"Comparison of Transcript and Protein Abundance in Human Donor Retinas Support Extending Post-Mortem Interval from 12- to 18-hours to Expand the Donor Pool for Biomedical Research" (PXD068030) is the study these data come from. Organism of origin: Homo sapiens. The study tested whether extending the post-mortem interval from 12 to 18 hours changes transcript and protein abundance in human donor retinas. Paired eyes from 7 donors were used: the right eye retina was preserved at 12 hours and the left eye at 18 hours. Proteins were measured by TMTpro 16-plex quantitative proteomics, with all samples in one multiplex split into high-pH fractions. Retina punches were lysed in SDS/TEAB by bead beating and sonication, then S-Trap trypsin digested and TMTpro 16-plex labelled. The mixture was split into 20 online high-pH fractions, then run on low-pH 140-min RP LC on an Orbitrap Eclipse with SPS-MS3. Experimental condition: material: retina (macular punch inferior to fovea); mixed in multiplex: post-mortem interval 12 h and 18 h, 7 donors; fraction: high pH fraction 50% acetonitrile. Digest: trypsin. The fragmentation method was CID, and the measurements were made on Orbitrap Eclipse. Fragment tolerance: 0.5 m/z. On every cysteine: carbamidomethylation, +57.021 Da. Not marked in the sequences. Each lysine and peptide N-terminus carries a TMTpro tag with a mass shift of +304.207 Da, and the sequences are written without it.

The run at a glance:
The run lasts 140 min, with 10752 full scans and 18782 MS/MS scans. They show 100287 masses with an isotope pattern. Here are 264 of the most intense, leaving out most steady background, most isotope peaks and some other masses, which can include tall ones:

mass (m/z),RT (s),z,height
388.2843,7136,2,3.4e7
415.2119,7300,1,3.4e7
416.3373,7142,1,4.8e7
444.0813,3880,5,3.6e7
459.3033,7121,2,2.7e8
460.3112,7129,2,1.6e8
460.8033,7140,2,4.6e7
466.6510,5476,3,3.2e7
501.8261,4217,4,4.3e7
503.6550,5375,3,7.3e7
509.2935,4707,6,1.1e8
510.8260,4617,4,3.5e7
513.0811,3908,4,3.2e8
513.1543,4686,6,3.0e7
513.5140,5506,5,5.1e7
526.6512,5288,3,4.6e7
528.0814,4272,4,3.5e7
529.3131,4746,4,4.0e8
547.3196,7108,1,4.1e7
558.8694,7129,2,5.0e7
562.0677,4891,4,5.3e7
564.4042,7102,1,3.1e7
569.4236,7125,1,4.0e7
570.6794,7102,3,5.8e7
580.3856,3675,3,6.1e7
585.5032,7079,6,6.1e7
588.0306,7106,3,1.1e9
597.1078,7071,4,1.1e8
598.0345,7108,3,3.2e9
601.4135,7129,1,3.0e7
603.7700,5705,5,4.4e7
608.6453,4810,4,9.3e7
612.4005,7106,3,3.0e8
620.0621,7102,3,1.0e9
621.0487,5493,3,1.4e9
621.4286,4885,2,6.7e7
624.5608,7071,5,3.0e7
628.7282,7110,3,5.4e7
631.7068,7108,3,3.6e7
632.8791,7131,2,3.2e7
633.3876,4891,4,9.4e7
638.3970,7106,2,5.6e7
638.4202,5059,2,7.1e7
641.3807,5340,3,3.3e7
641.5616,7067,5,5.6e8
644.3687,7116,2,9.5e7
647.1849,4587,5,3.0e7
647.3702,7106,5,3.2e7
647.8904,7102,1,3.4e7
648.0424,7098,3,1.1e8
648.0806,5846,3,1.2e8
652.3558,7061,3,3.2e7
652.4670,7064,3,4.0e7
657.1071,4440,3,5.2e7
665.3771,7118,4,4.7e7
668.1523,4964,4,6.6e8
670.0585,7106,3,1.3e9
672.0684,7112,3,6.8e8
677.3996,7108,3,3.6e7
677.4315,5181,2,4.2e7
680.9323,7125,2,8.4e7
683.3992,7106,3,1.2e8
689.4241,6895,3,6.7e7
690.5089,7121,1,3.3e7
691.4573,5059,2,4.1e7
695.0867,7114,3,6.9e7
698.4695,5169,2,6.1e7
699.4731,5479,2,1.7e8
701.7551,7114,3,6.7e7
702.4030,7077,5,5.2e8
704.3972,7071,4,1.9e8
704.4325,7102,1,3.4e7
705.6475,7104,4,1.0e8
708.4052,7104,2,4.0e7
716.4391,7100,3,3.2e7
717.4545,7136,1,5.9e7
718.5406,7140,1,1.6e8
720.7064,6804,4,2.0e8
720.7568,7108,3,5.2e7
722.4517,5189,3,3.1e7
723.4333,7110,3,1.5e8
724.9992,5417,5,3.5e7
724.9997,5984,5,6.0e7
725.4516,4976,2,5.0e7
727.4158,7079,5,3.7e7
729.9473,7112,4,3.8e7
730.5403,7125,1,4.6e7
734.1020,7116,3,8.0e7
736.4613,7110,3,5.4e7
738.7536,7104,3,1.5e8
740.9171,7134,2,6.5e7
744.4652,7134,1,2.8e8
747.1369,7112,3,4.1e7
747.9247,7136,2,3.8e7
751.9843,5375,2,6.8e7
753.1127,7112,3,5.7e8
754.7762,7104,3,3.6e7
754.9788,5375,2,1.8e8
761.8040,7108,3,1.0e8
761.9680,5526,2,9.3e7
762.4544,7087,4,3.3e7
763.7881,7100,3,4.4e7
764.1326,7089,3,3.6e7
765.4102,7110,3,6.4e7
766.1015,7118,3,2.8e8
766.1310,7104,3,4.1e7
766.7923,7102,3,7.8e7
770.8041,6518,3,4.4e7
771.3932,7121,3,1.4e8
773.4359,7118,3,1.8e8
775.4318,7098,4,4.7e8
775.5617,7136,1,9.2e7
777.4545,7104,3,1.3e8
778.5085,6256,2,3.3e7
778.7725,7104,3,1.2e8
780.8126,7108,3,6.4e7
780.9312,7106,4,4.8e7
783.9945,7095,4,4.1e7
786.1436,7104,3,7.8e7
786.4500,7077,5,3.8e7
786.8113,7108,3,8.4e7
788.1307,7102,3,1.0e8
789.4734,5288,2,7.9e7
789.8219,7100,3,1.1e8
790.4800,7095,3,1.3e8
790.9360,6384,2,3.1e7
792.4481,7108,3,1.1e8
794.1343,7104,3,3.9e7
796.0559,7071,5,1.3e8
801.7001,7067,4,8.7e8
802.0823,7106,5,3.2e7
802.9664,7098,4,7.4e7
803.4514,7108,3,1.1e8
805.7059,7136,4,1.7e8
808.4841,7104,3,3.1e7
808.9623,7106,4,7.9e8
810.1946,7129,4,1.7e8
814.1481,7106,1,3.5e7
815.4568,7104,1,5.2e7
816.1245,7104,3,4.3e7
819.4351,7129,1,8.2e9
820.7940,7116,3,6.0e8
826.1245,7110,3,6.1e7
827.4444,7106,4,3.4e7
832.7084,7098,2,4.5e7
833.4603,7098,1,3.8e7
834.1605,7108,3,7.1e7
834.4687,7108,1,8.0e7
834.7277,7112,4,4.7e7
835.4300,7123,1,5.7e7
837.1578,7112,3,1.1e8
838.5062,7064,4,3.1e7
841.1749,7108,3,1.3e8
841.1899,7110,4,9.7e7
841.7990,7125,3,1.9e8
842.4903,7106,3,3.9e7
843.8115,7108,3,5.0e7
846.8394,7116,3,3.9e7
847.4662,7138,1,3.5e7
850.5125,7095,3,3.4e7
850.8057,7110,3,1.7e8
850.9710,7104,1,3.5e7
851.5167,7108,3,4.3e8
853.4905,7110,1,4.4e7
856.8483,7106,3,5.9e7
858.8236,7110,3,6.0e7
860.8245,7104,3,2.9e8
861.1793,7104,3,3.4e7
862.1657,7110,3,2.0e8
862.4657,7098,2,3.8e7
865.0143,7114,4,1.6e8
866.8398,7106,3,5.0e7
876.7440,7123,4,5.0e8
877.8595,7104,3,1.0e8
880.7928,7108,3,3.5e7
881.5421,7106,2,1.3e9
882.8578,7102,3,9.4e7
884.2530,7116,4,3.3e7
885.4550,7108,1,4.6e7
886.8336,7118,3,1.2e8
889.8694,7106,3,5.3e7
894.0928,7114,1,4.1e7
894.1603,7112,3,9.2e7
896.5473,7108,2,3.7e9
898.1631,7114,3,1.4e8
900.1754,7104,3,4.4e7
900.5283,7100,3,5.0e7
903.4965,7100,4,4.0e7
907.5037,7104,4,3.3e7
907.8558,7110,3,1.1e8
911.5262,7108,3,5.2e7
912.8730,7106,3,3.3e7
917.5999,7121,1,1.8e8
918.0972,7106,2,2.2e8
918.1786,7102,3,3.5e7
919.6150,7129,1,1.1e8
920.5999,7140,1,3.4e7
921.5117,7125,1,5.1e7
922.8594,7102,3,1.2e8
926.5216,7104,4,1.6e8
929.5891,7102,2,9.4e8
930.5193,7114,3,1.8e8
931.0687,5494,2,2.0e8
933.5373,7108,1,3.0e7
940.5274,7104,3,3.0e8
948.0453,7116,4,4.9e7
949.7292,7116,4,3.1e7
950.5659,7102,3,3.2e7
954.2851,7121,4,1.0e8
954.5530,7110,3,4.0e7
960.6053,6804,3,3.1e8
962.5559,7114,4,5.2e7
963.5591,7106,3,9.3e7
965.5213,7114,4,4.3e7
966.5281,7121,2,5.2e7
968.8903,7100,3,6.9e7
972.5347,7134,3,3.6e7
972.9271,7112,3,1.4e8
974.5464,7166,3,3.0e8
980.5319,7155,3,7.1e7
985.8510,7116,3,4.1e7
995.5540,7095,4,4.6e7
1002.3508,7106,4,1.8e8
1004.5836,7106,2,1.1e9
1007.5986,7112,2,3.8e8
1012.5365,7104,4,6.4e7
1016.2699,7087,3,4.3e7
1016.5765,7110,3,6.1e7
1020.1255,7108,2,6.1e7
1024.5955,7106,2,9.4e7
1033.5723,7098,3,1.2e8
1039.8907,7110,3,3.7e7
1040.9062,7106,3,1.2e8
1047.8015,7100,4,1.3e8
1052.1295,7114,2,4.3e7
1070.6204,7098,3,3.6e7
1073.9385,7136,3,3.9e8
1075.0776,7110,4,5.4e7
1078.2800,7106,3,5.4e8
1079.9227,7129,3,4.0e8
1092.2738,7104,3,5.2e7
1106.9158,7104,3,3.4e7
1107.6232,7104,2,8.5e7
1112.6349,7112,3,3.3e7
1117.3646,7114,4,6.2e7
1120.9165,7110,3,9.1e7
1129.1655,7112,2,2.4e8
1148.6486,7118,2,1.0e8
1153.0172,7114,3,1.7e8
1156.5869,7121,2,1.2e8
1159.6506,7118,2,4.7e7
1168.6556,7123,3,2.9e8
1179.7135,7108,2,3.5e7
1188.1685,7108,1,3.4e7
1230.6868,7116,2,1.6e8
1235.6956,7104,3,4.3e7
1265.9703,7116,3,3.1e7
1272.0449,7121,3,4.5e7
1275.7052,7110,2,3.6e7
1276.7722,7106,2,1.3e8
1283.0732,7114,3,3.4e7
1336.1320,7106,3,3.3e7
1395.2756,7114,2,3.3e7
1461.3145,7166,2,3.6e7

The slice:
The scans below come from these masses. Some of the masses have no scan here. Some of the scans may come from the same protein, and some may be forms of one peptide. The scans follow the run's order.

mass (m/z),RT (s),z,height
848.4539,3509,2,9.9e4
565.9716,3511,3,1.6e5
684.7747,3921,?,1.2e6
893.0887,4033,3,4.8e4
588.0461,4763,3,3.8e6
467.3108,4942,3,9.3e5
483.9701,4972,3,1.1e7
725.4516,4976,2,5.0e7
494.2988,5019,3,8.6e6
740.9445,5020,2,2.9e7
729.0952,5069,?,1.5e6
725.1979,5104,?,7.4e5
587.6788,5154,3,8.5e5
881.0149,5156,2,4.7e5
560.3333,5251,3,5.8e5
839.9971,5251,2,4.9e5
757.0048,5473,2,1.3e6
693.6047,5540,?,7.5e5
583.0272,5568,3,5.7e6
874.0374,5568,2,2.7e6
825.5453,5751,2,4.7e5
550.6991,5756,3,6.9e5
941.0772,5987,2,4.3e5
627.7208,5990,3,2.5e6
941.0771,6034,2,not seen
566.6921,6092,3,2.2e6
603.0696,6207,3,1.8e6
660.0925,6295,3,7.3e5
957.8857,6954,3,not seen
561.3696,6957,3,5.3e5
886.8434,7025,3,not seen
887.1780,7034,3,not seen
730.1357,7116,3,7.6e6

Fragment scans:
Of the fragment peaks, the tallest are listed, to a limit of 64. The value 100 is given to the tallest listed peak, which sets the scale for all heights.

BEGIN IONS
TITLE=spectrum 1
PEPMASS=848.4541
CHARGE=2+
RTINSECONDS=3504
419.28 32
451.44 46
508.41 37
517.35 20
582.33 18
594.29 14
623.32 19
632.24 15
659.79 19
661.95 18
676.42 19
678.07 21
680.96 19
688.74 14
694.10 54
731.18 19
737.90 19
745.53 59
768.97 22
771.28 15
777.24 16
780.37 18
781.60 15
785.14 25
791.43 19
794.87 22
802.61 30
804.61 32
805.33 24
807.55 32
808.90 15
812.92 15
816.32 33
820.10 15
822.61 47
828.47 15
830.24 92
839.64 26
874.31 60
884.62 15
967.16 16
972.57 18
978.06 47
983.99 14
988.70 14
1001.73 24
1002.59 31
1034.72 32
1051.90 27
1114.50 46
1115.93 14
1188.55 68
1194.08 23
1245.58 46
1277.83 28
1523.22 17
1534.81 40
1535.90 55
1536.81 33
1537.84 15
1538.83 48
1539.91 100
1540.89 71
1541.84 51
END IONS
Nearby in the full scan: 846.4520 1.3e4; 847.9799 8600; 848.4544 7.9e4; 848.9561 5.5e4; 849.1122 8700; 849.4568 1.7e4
Marked peaks:
451.44  y1
508.41  y2
822.61  y4
1114.50  y6
1277.83  y7
419.28  b1
582.33  b2
745.53  b3
874.31  b4
1002.59  b5
1188.55  b6
1245.58  b7
676.42  y3-H2O
839.64  prec-H2O(2+)
First choice: NYYEQWGK
Certainty: firm
Source protein: Heterogeneous nuclear ribonucleoproteins A2/B1 (HNRNPA2B1, P22626)

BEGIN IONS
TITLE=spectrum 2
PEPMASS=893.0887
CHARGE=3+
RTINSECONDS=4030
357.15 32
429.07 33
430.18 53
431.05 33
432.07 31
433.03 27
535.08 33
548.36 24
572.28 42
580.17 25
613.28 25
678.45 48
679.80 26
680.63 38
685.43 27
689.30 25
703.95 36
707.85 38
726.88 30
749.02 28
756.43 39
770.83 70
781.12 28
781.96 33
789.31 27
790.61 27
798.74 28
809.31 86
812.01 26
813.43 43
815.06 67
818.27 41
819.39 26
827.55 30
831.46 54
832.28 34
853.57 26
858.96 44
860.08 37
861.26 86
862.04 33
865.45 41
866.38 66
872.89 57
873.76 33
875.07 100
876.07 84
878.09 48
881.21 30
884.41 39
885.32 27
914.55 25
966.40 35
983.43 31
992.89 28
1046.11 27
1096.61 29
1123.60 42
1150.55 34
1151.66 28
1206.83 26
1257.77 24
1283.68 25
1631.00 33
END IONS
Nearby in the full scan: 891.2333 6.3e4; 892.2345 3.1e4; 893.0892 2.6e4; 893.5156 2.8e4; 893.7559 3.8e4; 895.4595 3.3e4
Marked peaks: no ion series assigned
First choice: unknown

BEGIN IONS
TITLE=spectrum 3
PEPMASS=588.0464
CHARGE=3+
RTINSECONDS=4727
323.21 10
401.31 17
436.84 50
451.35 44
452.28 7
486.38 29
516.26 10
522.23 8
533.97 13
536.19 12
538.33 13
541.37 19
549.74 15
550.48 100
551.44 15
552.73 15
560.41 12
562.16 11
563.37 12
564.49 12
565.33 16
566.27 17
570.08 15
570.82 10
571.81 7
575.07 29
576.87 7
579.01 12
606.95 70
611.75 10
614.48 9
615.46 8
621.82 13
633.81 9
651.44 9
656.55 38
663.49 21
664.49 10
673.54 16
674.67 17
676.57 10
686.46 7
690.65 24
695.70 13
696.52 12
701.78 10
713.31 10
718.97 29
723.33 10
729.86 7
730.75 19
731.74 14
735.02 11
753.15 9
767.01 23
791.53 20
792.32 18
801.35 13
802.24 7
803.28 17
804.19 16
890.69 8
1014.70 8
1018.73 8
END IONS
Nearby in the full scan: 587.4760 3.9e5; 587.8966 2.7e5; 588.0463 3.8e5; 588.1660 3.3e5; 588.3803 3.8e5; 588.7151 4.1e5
Marked peaks:
451.35  y1
663.49  y3
791.53  y4
890.69  y5
401.31  b4(2+)
436.84  b5(2+)
486.38  b6(2+)
550.48  y2 or b7(2+)
First choice: FVLHAVQLVK
Certainty: firm
Source protein: Tripeptidyl-peptidase 2 (TPP2, P29144)

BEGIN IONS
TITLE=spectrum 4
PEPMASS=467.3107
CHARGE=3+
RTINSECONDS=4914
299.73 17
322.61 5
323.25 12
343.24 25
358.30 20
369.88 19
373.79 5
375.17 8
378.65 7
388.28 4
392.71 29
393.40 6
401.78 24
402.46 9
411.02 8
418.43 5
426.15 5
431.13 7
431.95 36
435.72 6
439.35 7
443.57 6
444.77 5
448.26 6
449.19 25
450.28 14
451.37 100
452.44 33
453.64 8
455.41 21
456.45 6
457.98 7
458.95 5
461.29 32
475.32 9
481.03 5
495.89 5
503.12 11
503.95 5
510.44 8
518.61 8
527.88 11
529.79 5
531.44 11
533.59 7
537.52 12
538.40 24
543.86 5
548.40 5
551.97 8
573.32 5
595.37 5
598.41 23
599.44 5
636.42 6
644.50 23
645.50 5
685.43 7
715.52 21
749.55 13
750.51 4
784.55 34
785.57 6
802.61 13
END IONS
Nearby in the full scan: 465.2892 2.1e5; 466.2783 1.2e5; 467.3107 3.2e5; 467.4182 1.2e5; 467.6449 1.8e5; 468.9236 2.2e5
Marked peaks:
451.37  y1
598.41  y2
299.73  y2(2+)
685.43  y3
343.24  y3(2+)
418.43  b1
531.44  b2
644.50  b3
715.52  b4
358.30  b4(2+)
802.61  b5
401.78  b5(2+)
475.32  b6(2+)
369.88  y4-H2O(2+)
784.55  b5-H2O
461.29  prec-H2O(3+)
452.44  y1 13C
599.44  y2 13C
645.50  b3 13C
785.57  b5-H2O 13C
First choice: LLLASFK
Certainty: good

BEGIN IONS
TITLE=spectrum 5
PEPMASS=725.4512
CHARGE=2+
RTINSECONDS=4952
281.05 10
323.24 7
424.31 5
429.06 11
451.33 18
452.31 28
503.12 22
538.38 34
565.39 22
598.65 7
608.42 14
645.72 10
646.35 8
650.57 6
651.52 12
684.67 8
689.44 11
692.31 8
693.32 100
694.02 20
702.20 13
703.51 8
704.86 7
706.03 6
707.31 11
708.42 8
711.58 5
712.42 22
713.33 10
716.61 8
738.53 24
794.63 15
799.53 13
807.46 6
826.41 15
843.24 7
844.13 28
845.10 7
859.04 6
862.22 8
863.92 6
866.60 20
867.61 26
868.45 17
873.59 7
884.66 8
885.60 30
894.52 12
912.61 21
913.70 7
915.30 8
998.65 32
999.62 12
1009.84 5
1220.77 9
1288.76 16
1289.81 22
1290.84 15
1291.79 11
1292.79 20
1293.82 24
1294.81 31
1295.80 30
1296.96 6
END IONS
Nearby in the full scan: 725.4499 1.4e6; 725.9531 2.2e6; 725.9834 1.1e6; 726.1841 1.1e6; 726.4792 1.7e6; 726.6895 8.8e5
Marked peaks:
451.33  y1
538.38  y2
651.52  y3
738.53  y4
885.60  y5
998.65  y6
452.31  b1
565.39  b2
712.42  b3
799.53  b4
912.61  b5
999.62  b6
894.52  b5-H2O
424.31  a1
884.66  a5
716.61  prec-H2O(2+)
713.33  b3 13C
913.70  b5 13C
First choice: FLFSISK
Certainty: good
Source protein: Rod cGMP-specific 3',5'-cyclic phosphodiesterase subunit beta (PDE6B, P35913) (or a close relative)

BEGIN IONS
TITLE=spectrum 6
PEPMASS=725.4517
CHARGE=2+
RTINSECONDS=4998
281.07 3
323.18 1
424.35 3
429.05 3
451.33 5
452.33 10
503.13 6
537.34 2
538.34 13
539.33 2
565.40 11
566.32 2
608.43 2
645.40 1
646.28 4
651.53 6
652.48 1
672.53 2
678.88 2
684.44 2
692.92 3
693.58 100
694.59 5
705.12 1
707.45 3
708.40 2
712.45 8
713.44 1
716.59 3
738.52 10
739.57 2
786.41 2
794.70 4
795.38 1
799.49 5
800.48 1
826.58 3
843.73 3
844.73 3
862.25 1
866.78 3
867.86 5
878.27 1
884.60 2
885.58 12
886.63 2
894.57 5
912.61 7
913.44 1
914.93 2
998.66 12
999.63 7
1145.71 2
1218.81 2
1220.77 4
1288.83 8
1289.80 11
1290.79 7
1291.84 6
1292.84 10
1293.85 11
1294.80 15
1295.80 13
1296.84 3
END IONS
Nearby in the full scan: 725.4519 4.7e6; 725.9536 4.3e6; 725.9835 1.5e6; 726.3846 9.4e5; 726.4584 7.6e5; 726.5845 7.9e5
Same precursor as scan 5. Shared peaks include scan 5's b5, b6, y1, y2, y3, y4, y5 and y6.
Marked peaks:
451.33  y1
538.34  y2
651.53  y3
738.52  y4
885.58  y5
998.66  y6
452.33  b1
565.40  b2
712.45  b3
799.49  b4
912.61  b5
999.63  b6
894.57  b5-H2O
424.35  a1
684.44  a3
716.59  prec-H2O(2+)
539.33  y2 13C
566.32  b2 13C
652.48  y3 13C
713.44  b3 13C
739.57  y4 13C
800.48  b4 13C
886.63  y5 13C
913.44  b5 13C
First choice: FLFSISK
Certainty: good
Source protein: Rod cGMP-specific 3',5'-cyclic phosphodiesterase subunit beta (PDE6B, P35913) (or a close relative)

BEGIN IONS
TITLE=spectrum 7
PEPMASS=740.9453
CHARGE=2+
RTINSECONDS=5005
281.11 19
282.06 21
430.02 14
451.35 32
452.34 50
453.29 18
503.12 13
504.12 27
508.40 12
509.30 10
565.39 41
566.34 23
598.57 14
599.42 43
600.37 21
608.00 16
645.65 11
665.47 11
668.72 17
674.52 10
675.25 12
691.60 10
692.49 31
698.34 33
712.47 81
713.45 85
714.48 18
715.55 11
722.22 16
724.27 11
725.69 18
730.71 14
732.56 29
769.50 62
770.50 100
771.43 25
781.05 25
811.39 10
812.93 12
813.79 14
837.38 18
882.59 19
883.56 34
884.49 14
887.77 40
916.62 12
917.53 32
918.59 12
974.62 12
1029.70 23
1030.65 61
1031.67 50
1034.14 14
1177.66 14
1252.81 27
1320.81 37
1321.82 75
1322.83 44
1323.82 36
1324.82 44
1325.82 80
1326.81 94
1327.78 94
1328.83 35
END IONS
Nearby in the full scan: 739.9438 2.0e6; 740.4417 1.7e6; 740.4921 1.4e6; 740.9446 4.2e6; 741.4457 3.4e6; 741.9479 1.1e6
Marked peaks:
451.35  y1
508.40  y2
565.39  y3
769.50  y5
882.59  y6
1029.70  y7
452.34  b1
599.42  b2
916.62  b5
1030.65  b7
712.47  y4 or b3
453.29  b1 13C
600.37  b2 13C
1031.67  b7 13C
First choice: FFIGFGGK
Certainty: firm
Source protein: Ribokinase (RBKS, Q9H477)

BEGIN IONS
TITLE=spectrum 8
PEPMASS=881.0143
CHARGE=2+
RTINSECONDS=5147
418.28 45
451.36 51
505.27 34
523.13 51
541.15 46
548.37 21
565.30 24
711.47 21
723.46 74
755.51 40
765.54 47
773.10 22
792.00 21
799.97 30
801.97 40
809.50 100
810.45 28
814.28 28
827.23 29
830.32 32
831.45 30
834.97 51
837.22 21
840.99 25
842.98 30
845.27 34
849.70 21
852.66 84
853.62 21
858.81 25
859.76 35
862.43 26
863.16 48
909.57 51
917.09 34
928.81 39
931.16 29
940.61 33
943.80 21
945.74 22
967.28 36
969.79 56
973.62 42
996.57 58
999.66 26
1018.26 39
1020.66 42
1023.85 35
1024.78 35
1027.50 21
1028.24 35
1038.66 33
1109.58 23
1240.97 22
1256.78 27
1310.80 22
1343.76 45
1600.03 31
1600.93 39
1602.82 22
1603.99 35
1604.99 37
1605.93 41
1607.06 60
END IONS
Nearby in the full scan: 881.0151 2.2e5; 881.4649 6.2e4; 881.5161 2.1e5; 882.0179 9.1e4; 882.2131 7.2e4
Marked peaks:
451.36  y1
565.30  y2
723.46  y4
909.57  y5
996.57  y6
1109.58  y7
1256.78  y8
1343.76  y9
418.28  b1
505.27  b2
765.54  b4
852.66  b5
1038.66  b6
1310.80  b9
548.37  y2-NH3
1020.66  b6-H2O
853.62  b5 13C
First choice: LSFLSWGTNK
Certainty: firm
Source protein: Putative rhophilin-2-like protein RHPN2P1 (RHPN2P1, A8MT19) (or a close relative)

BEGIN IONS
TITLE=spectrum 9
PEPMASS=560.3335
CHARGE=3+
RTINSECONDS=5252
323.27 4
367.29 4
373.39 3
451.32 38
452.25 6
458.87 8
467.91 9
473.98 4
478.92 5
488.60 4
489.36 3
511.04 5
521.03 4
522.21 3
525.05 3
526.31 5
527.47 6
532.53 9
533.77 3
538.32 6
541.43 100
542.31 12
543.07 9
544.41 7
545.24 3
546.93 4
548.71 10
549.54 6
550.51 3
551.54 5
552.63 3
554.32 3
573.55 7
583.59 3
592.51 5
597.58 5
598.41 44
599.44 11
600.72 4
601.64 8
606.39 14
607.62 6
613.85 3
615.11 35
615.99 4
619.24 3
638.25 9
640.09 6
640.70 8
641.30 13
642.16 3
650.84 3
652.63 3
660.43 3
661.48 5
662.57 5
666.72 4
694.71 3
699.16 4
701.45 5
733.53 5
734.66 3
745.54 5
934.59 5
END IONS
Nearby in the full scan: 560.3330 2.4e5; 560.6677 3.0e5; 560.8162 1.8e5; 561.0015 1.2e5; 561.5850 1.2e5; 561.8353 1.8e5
Marked peaks:
451.32  y1
598.41  y2
745.54  y3
733.53  b4
934.59  b6
467.91  b6(2+)
541.43  b7(2+)
615.11  b8(2+)
458.87  b6-H2O(2+)
532.53  b7-H2O(2+)
452.25  y1 13C
599.44  y2 13C
734.66  b4 13C
First choice: MILASNFFK
Certainty: firm
Source protein: Cytosolic 10-formyltetrahydrofolate dehydrogenase (ALDH1L1, O75891)

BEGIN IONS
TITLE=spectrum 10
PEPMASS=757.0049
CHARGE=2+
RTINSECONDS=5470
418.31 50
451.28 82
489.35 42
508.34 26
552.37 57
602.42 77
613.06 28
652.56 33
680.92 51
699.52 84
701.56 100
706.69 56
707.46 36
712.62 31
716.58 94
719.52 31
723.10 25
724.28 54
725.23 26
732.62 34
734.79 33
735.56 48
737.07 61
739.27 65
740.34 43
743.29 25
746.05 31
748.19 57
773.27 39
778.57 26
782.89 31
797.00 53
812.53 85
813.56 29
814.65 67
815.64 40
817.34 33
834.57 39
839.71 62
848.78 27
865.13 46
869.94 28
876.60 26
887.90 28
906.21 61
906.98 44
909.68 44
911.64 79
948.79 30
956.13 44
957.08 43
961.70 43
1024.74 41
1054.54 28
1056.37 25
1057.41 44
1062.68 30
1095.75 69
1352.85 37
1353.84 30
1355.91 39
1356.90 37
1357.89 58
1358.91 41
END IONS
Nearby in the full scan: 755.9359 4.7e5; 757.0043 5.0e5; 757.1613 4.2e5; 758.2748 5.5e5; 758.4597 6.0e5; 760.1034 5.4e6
Marked peaks:
451.28  y1
552.37  y2
699.52  y3
812.53  y4
911.64  y5
1024.74  y6
1095.75  y7
418.31  b1
489.35  b2
602.42  b3
701.56  b4
814.65  b5
961.70  b6
1062.68  b7
748.19  prec-H2O(2+)
813.56  y4 13C
815.64  b5 13C
First choice: LAIVLFTK
Certainty: firm
Source protein: Retinol dehydrogenase 13 (RDH13, Q8NBN7)

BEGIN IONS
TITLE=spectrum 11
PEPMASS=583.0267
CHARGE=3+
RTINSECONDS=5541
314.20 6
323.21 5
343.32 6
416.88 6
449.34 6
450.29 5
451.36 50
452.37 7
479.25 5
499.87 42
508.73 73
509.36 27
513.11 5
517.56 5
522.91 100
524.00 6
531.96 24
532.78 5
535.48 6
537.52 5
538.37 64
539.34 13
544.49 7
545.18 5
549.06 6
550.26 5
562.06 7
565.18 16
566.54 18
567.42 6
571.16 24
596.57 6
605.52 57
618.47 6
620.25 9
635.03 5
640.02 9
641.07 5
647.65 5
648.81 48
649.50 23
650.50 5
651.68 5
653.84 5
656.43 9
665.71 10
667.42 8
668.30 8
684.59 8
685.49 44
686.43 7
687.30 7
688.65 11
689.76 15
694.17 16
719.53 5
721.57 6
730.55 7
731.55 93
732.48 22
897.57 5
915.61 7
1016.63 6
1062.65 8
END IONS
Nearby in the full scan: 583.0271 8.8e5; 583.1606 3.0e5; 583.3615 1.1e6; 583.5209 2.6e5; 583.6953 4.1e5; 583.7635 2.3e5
Marked peaks:
451.36  y1
538.37  y2
685.49  y3
1016.63  y6
508.73  y6(2+)
565.18  y7(2+)
665.71  y9(2+)
517.56  b2
618.47  b3
731.55  b4
915.61  b6
1062.65  b7
531.96  b7(2+)
605.52  b8(2+)
648.81  b9(2+)
667.42  y3-H2O
656.43  y9-H2O(2+)
522.91  b7-H2O(2+)
640.02  b9-H2O(2+)
452.37  y1 13C
539.34  y2 13C
686.43  y3 13C
732.48  b4 13C
First choice: LVTIPSFFSK
Certainty: firm
Source protein: Short-wave-sensitive opsin 1 (OPN1SW, P03999)

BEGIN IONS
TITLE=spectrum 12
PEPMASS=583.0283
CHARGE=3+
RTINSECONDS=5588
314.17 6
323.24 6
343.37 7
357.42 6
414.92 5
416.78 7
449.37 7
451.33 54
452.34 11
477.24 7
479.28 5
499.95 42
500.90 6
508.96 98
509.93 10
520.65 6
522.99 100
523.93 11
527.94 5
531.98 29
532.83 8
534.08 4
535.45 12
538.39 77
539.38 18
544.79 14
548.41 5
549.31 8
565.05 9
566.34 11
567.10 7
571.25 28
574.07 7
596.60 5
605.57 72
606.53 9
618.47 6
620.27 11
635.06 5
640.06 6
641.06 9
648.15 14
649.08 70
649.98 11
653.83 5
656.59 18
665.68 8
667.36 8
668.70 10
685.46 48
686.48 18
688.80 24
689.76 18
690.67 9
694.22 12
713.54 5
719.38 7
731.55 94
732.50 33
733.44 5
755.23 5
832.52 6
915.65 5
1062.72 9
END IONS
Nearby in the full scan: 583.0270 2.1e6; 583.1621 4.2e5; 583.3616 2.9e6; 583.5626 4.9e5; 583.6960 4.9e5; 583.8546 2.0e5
The same precursor as scan 11. Shared peaks include that scan's b7(2+), b8(2+), b9(2+), y1, y2, y3, y6(2+) and y9(2+).
Marked peaks:
451.33  y1
538.39  y2
685.46  y3
343.37  y3(2+)
832.52  y4
416.78  y4(2+)
508.96  y6(2+)
665.68  y9(2+)
618.47  b3
731.55  b4
414.92  b5(2+)
915.65  b6
1062.72  b7
531.98  b7(2+)
605.57  b8(2+)
649.08  b9(2+)
667.36  y3-H2O
656.59  y9-H2O(2+)
713.54  b4-H2O
449.37  b6-H2O(2+)
522.99  b7-H2O(2+)
452.34  y1 13C
539.38  y2 13C
686.48  y3 13C
732.50  b4 13C
First choice: LVTIPSFFSK
Certainty: firm
Source protein: Short-wave-sensitive opsin 1 (OPN1SW, P03999)

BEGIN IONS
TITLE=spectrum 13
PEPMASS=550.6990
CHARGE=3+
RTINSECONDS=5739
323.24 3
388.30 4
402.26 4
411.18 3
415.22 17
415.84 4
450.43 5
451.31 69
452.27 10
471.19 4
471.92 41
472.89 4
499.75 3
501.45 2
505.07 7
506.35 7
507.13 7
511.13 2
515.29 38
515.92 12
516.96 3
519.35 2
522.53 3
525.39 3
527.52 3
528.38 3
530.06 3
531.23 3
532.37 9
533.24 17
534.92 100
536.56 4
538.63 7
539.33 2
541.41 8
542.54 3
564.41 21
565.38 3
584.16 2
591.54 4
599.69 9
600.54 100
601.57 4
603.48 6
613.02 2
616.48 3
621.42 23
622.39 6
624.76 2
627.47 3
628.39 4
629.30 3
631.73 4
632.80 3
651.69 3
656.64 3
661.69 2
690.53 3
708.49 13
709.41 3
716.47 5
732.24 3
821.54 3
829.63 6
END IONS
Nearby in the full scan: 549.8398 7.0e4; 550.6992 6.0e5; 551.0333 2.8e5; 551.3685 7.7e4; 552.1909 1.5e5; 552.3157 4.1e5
Marked peaks:
451.31  y1
564.41  y2
621.42  y3
708.49  y4
821.54  y5
616.48  y9(2+)
532.37  b3
716.47  b5
829.63  b6
415.22  b6(2+)
471.92  b7(2+)
515.29  b8(2+)
600.54  b10(2+)
534.92  b9-H2O(2+)
452.27  y1 13C
565.38  y2 13C
622.39  y3 13C
709.41  y4 13C
First choice: GGIALILSGLK
Certainty: firm
Source protein: Tripeptidyl-peptidase 2 (TPP2, P29144)

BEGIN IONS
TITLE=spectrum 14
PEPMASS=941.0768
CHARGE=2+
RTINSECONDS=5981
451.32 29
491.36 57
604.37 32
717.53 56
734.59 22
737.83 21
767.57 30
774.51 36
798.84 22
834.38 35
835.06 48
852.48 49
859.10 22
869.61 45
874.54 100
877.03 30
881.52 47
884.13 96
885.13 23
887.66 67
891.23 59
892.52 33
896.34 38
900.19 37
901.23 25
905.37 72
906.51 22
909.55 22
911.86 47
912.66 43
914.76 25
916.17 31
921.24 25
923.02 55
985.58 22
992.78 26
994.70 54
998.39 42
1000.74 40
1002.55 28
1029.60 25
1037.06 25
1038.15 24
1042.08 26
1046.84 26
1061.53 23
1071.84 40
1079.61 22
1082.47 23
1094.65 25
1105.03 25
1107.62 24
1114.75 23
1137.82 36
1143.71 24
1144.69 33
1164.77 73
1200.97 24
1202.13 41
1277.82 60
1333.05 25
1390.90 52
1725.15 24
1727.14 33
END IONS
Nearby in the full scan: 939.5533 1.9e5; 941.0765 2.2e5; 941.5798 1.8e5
Marked peaks:
451.32  y1
767.57  y4
881.52  y5
994.70  y6
1107.62  y7
1164.77  y8
1277.82  y9
1390.90  y10
491.36  b1
604.37  b2
717.53  b3
774.51  b4
887.66  b5
1000.74  b6
1114.75  b7
869.61  b5-H2O
First choice: WLLGLLNSQTK
Certainty: firm
Source protein: Malonyl-CoA decarboxylase, mitochondrial (MLYCD, O95822)

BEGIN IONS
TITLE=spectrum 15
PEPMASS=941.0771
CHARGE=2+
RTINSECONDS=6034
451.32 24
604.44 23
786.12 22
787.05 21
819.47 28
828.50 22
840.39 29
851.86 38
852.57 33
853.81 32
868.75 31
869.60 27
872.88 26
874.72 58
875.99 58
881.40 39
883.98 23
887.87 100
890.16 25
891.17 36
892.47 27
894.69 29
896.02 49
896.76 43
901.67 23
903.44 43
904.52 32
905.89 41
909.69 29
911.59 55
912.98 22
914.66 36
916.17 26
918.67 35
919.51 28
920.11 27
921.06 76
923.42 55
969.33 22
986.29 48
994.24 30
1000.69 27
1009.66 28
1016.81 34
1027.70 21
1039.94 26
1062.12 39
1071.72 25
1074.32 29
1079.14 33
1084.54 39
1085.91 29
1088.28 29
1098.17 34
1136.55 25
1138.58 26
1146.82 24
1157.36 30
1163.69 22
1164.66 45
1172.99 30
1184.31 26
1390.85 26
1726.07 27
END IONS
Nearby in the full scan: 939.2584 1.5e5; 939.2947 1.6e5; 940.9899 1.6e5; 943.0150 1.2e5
The same precursor as scan 14. Recurring here: that scan's b2, b6, y1, y5, y8 and y10.
Marked peaks:
451.32  y1
881.40  y5
1164.66  y8
1390.85  y10
604.44  b2
1000.69  b6
First choice: WLLGLLNSQTK
Certainty: good
Source protein: Malonyl-CoA decarboxylase, mitochondrial (MLYCD, O95822)

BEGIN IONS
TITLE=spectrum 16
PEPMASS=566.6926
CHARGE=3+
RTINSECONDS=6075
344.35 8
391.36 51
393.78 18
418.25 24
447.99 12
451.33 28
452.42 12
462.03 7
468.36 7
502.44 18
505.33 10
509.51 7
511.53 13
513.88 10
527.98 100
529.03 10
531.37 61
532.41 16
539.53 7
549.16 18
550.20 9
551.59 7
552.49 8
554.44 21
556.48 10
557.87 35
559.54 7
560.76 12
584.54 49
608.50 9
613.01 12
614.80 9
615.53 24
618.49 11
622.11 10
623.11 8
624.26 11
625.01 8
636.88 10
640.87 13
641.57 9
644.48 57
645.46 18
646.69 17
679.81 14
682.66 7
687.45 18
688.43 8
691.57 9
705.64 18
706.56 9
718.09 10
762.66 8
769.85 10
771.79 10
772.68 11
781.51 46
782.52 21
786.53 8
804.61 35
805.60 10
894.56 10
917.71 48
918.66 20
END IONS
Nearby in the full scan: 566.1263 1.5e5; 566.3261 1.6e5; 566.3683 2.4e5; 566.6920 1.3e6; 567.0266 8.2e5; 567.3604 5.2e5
Marked peaks:
418.25  y4
531.37  y5
644.48  y6
781.51  y7
391.36  y7(2+)
894.56  y8
447.99  y8(2+)
505.33  b2
618.49  b3
804.61  b5
917.71  b6
527.98  b7(2+)
584.54  b8(2+)
691.57  b10(2+)
762.66  b12(2+)
687.45  b4-H2O
786.53  b5-H2O
682.66  b10-H2O(2+)
532.41  y5 13C
645.46  y6 13C
688.43  b4-H2O 13C
782.52  y7 13C
805.60  b5 13C
918.66  b6 13C
First choice: SLISVIHLITAAR
Certainty: firm
Source protein: CDP-diacylglycerol--inositol 3-phosphatidyltransferase (CDIPT, O14735)

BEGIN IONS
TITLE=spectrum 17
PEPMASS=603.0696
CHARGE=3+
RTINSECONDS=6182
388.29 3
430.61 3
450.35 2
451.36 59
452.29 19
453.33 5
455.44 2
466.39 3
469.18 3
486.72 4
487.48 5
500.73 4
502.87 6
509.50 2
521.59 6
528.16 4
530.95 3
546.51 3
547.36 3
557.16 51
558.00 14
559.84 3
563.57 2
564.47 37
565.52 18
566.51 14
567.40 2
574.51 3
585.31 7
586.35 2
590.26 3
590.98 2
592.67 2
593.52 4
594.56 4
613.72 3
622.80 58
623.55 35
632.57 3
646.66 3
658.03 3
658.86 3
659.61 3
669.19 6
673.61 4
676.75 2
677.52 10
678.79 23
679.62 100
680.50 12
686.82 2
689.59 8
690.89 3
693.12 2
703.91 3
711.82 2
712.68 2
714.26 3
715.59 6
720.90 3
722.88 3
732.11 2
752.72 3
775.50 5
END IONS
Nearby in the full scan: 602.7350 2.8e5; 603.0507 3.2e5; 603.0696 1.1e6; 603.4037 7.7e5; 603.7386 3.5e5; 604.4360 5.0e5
Marked peaks: no ion series assigned
First choice: none found

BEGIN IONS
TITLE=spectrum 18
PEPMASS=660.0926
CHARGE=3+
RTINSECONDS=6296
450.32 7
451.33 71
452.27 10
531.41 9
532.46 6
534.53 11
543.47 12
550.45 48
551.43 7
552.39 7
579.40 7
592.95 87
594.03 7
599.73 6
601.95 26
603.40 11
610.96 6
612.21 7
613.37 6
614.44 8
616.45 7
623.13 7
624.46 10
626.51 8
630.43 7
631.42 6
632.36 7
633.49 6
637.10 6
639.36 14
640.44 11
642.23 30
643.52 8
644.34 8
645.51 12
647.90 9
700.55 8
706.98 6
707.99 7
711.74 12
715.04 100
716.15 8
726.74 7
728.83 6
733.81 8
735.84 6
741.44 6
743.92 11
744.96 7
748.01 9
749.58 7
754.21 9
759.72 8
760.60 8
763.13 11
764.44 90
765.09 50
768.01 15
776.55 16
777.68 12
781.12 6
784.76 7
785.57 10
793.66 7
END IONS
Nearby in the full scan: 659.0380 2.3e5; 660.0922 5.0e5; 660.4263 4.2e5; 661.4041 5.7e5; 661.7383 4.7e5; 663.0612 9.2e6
Marked peaks:
451.33  y1
550.45  y2
776.55  y4
531.41  b2
601.95  b8(2+)
715.04  b10(2+)
764.44  b11(2+)
645.51  y3-H2O
592.95  b8-H2O(2+)
452.27  y1 13C
551.43  y2 13C
First choice: LIPSWTTVILVK
Certainty: firm
Source protein: Calcium/calmodulin-dependent protein kinase kinase 1 (CAMKK1, Q8N5S9)

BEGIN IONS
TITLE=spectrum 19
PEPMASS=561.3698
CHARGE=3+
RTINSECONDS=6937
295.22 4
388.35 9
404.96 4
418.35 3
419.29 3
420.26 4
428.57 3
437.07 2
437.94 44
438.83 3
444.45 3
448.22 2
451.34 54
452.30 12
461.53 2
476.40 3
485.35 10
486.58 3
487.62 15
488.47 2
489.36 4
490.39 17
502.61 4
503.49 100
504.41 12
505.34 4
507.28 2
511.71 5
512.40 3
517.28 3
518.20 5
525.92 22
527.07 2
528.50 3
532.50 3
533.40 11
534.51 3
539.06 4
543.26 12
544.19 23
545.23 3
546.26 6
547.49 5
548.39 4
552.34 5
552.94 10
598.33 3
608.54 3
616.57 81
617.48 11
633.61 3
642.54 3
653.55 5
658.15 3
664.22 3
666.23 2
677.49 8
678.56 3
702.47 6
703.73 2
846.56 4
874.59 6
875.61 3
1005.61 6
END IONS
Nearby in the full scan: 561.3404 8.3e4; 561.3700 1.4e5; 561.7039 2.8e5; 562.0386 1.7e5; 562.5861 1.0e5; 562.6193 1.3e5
Marked peaks:
451.34  y1
677.49  y3
404.96  y4(2+)
418.35  b1
388.35  b4(2+)
874.59  b5
437.94  b5(2+)
1005.61  b6
503.49  b6(2+)
616.57  b8(2+)
452.30  y1 13C
678.56  y3 13C
875.61  b5 13C
First choice: LPFLVMIIK
Certainty: good
Source protein: Cilia- and flagella-associated protein 20 (CFAP20, Q9Y6A4)

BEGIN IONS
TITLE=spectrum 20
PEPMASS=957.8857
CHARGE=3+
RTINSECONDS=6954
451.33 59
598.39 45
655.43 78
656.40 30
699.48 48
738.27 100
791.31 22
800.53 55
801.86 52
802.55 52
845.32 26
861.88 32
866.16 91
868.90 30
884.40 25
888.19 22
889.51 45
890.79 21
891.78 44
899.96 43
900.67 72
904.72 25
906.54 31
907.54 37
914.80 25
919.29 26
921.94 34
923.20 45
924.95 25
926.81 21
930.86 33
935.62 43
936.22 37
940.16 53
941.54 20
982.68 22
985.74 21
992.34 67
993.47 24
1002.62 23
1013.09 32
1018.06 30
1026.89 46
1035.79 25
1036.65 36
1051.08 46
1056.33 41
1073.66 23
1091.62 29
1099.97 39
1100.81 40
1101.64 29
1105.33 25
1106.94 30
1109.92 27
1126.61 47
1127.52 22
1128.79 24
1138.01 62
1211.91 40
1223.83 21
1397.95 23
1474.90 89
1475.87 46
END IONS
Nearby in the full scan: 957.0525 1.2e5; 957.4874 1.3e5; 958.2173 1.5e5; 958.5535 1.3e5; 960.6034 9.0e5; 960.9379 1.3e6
Marked peaks:
451.33  y1
598.39  y2
655.43  y3
802.55  y4
889.51  y5
1002.62  y6
1073.66  y7
1397.95  y10
699.48  y10(2+)
906.54  b5
1474.90  b10
738.27  b10(2+)
899.96  b13(2+)
935.62  b14(2+)
992.34  b15(2+)
1035.79  b16(2+)
1138.01  b18(2+)
1128.79  b18-H2O(2+)
926.81  y14(2+) or b14-H2O(2+)
656.40  y3 13C
1475.87  b10 13C
First choice: QIFNVNNLNLPQVALSFGFK
Certainty: firm
Source protein: ATP-dependent RNA helicase DDX18 (DDX18, Q9NVP1)

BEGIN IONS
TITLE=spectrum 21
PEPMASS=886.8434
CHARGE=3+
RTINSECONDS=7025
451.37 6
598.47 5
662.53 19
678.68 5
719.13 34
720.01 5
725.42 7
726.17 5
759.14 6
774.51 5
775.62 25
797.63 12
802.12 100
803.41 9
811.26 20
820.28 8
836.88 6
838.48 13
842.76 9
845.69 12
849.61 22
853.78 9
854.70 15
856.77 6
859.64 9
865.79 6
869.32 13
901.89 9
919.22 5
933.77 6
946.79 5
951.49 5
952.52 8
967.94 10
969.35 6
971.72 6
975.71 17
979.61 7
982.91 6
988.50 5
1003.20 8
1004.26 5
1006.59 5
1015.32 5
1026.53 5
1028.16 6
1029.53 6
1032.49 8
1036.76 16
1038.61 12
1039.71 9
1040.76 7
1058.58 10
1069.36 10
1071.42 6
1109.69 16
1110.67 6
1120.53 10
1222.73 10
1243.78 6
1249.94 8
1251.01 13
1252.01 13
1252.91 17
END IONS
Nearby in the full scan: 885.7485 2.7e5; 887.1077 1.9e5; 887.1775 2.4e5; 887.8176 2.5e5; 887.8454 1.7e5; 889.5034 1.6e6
Marked peaks:
451.37  y3
725.42  y5
838.48  y6
951.49  y7
1038.61  y8
1109.69  y9
1222.73  y10
1120.53  y17(2+)
598.47  b5(2+)
1252.91  b6
662.53  b7(2+)
719.13  b8(2+)
775.62  b9(2+)
811.26  b10(2+)
854.70  b11(2+)
967.94  b13(2+)
802.12  b10-H2O(2+)
845.69  b11-H2O(2+)
1039.71  y8 13C
1110.67  y9 13C
First choice: DKELTGALIASLINCYIR
Certainty: firm
Source protein: Nuclear pore complex protein Nup155 (NUP155, O75694)

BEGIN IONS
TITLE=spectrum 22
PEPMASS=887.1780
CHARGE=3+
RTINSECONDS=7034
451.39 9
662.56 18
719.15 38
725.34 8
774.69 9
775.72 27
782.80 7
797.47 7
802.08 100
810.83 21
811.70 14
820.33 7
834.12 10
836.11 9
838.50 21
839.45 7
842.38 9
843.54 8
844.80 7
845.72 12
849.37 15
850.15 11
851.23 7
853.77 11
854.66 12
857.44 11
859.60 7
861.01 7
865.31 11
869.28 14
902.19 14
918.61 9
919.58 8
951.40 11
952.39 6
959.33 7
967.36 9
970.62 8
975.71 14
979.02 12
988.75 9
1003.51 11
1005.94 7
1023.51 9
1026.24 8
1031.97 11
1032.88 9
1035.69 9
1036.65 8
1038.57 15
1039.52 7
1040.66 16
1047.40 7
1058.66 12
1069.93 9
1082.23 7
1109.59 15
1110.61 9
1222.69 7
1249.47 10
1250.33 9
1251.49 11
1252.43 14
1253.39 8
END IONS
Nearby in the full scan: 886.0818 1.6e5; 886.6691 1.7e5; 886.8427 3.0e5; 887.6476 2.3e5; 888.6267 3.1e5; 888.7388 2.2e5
Marked peaks:
451.39  y3
725.34  y5
838.50  y6
951.40  y7
1038.57  y8
1109.59  y9
1222.69  y10
782.80  y14(2+)
662.56  b7(2+)
719.15  b8(2+)
775.72  b9(2+)
854.66  b11(2+)
802.08  b10-H2O(2+)
845.72  b11-H2O(2+)
902.19  b12-H2O(2+)
952.39  y7 13C
1039.52  y8 13C
1110.61  y9 13C
First choice: DKELTGALIASLINCYIR as its M+1 isotope
Certainty: firm
Source protein: Nuclear pore complex protein Nup155 (NUP155, O75694)

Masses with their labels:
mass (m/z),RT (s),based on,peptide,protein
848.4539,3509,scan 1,NYYEQWGK,HNRNPA2B1
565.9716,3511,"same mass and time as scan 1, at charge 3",NYYEQWGK,HNRNPA2B1
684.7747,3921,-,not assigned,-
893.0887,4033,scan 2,not assigned,-
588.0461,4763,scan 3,FVLHAVQLVK,TPP2
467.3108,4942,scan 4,LLLASFK,-
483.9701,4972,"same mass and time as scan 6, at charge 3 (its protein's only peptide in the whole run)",FLFSISK,PDE6B (or a close relative) (rests on one peptide)
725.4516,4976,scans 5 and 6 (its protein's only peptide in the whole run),FLFSISK,PDE6B (or a close relative) (rests on one peptide)
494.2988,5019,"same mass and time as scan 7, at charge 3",FFIGFGGK,RBKS
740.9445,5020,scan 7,FFIGFGGK,RBKS
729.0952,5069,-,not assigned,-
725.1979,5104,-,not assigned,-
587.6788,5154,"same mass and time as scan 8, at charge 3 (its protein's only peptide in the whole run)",LSFLSWGTNK,RHPN2P1 (or a close relative) (rests on one peptide)
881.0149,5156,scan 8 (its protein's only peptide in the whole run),LSFLSWGTNK,RHPN2P1 (or a close relative) (rests on one peptide)
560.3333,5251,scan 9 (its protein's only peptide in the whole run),MILASNFFK,ALDH1L1 (rests on one peptide)
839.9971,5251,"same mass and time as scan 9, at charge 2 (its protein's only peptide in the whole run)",MILASNFFK,ALDH1L1 (rests on one peptide)
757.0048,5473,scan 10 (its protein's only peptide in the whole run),LAIVLFTK,RDH13 (rests on one peptide)
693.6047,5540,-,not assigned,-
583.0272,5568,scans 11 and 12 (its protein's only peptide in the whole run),LVTIPSFFSK,OPN1SW (rests on one peptide)
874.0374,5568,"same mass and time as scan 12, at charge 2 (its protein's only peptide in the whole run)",LVTIPSFFSK,OPN1SW (rests on one peptide)
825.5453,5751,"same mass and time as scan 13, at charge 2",GGIALILSGLK,TPP2
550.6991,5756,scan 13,GGIALILSGLK,TPP2
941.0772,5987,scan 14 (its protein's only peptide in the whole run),WLLGLLNSQTK,MLYCD (rests on one peptide)
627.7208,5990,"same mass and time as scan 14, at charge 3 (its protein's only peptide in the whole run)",WLLGLLNSQTK,MLYCD (rests on one peptide)
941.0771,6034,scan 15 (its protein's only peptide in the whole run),WLLGLLNSQTK,MLYCD (rests on one peptide)
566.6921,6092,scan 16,SLISVIHLITAAR,CDIPT
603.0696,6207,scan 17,not assigned,-
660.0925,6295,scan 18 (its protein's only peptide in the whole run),LIPSWTTVILVK,CAMKK1 (rests on one peptide)
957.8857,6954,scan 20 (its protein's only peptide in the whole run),QIFNVNNLNLPQVALSFGFK,DDX18 (rests on one peptide)
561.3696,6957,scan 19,LPFLVMIIK,CFAP20
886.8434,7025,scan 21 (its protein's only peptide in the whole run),DKELTGALIASLINCYIR,NUP155 (rests on one peptide)
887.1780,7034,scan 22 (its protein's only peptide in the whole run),DKELTGALIASLINCYIR as its M+1 isotope,NUP155 (rests on one peptide)
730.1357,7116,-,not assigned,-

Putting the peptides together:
- Scans 3 and 13: 2 peptides of Tripeptidyl-peptidase 2 (TPP2, P29144). These scans cover residues 457-467 and 688-697 of its 1249 residues.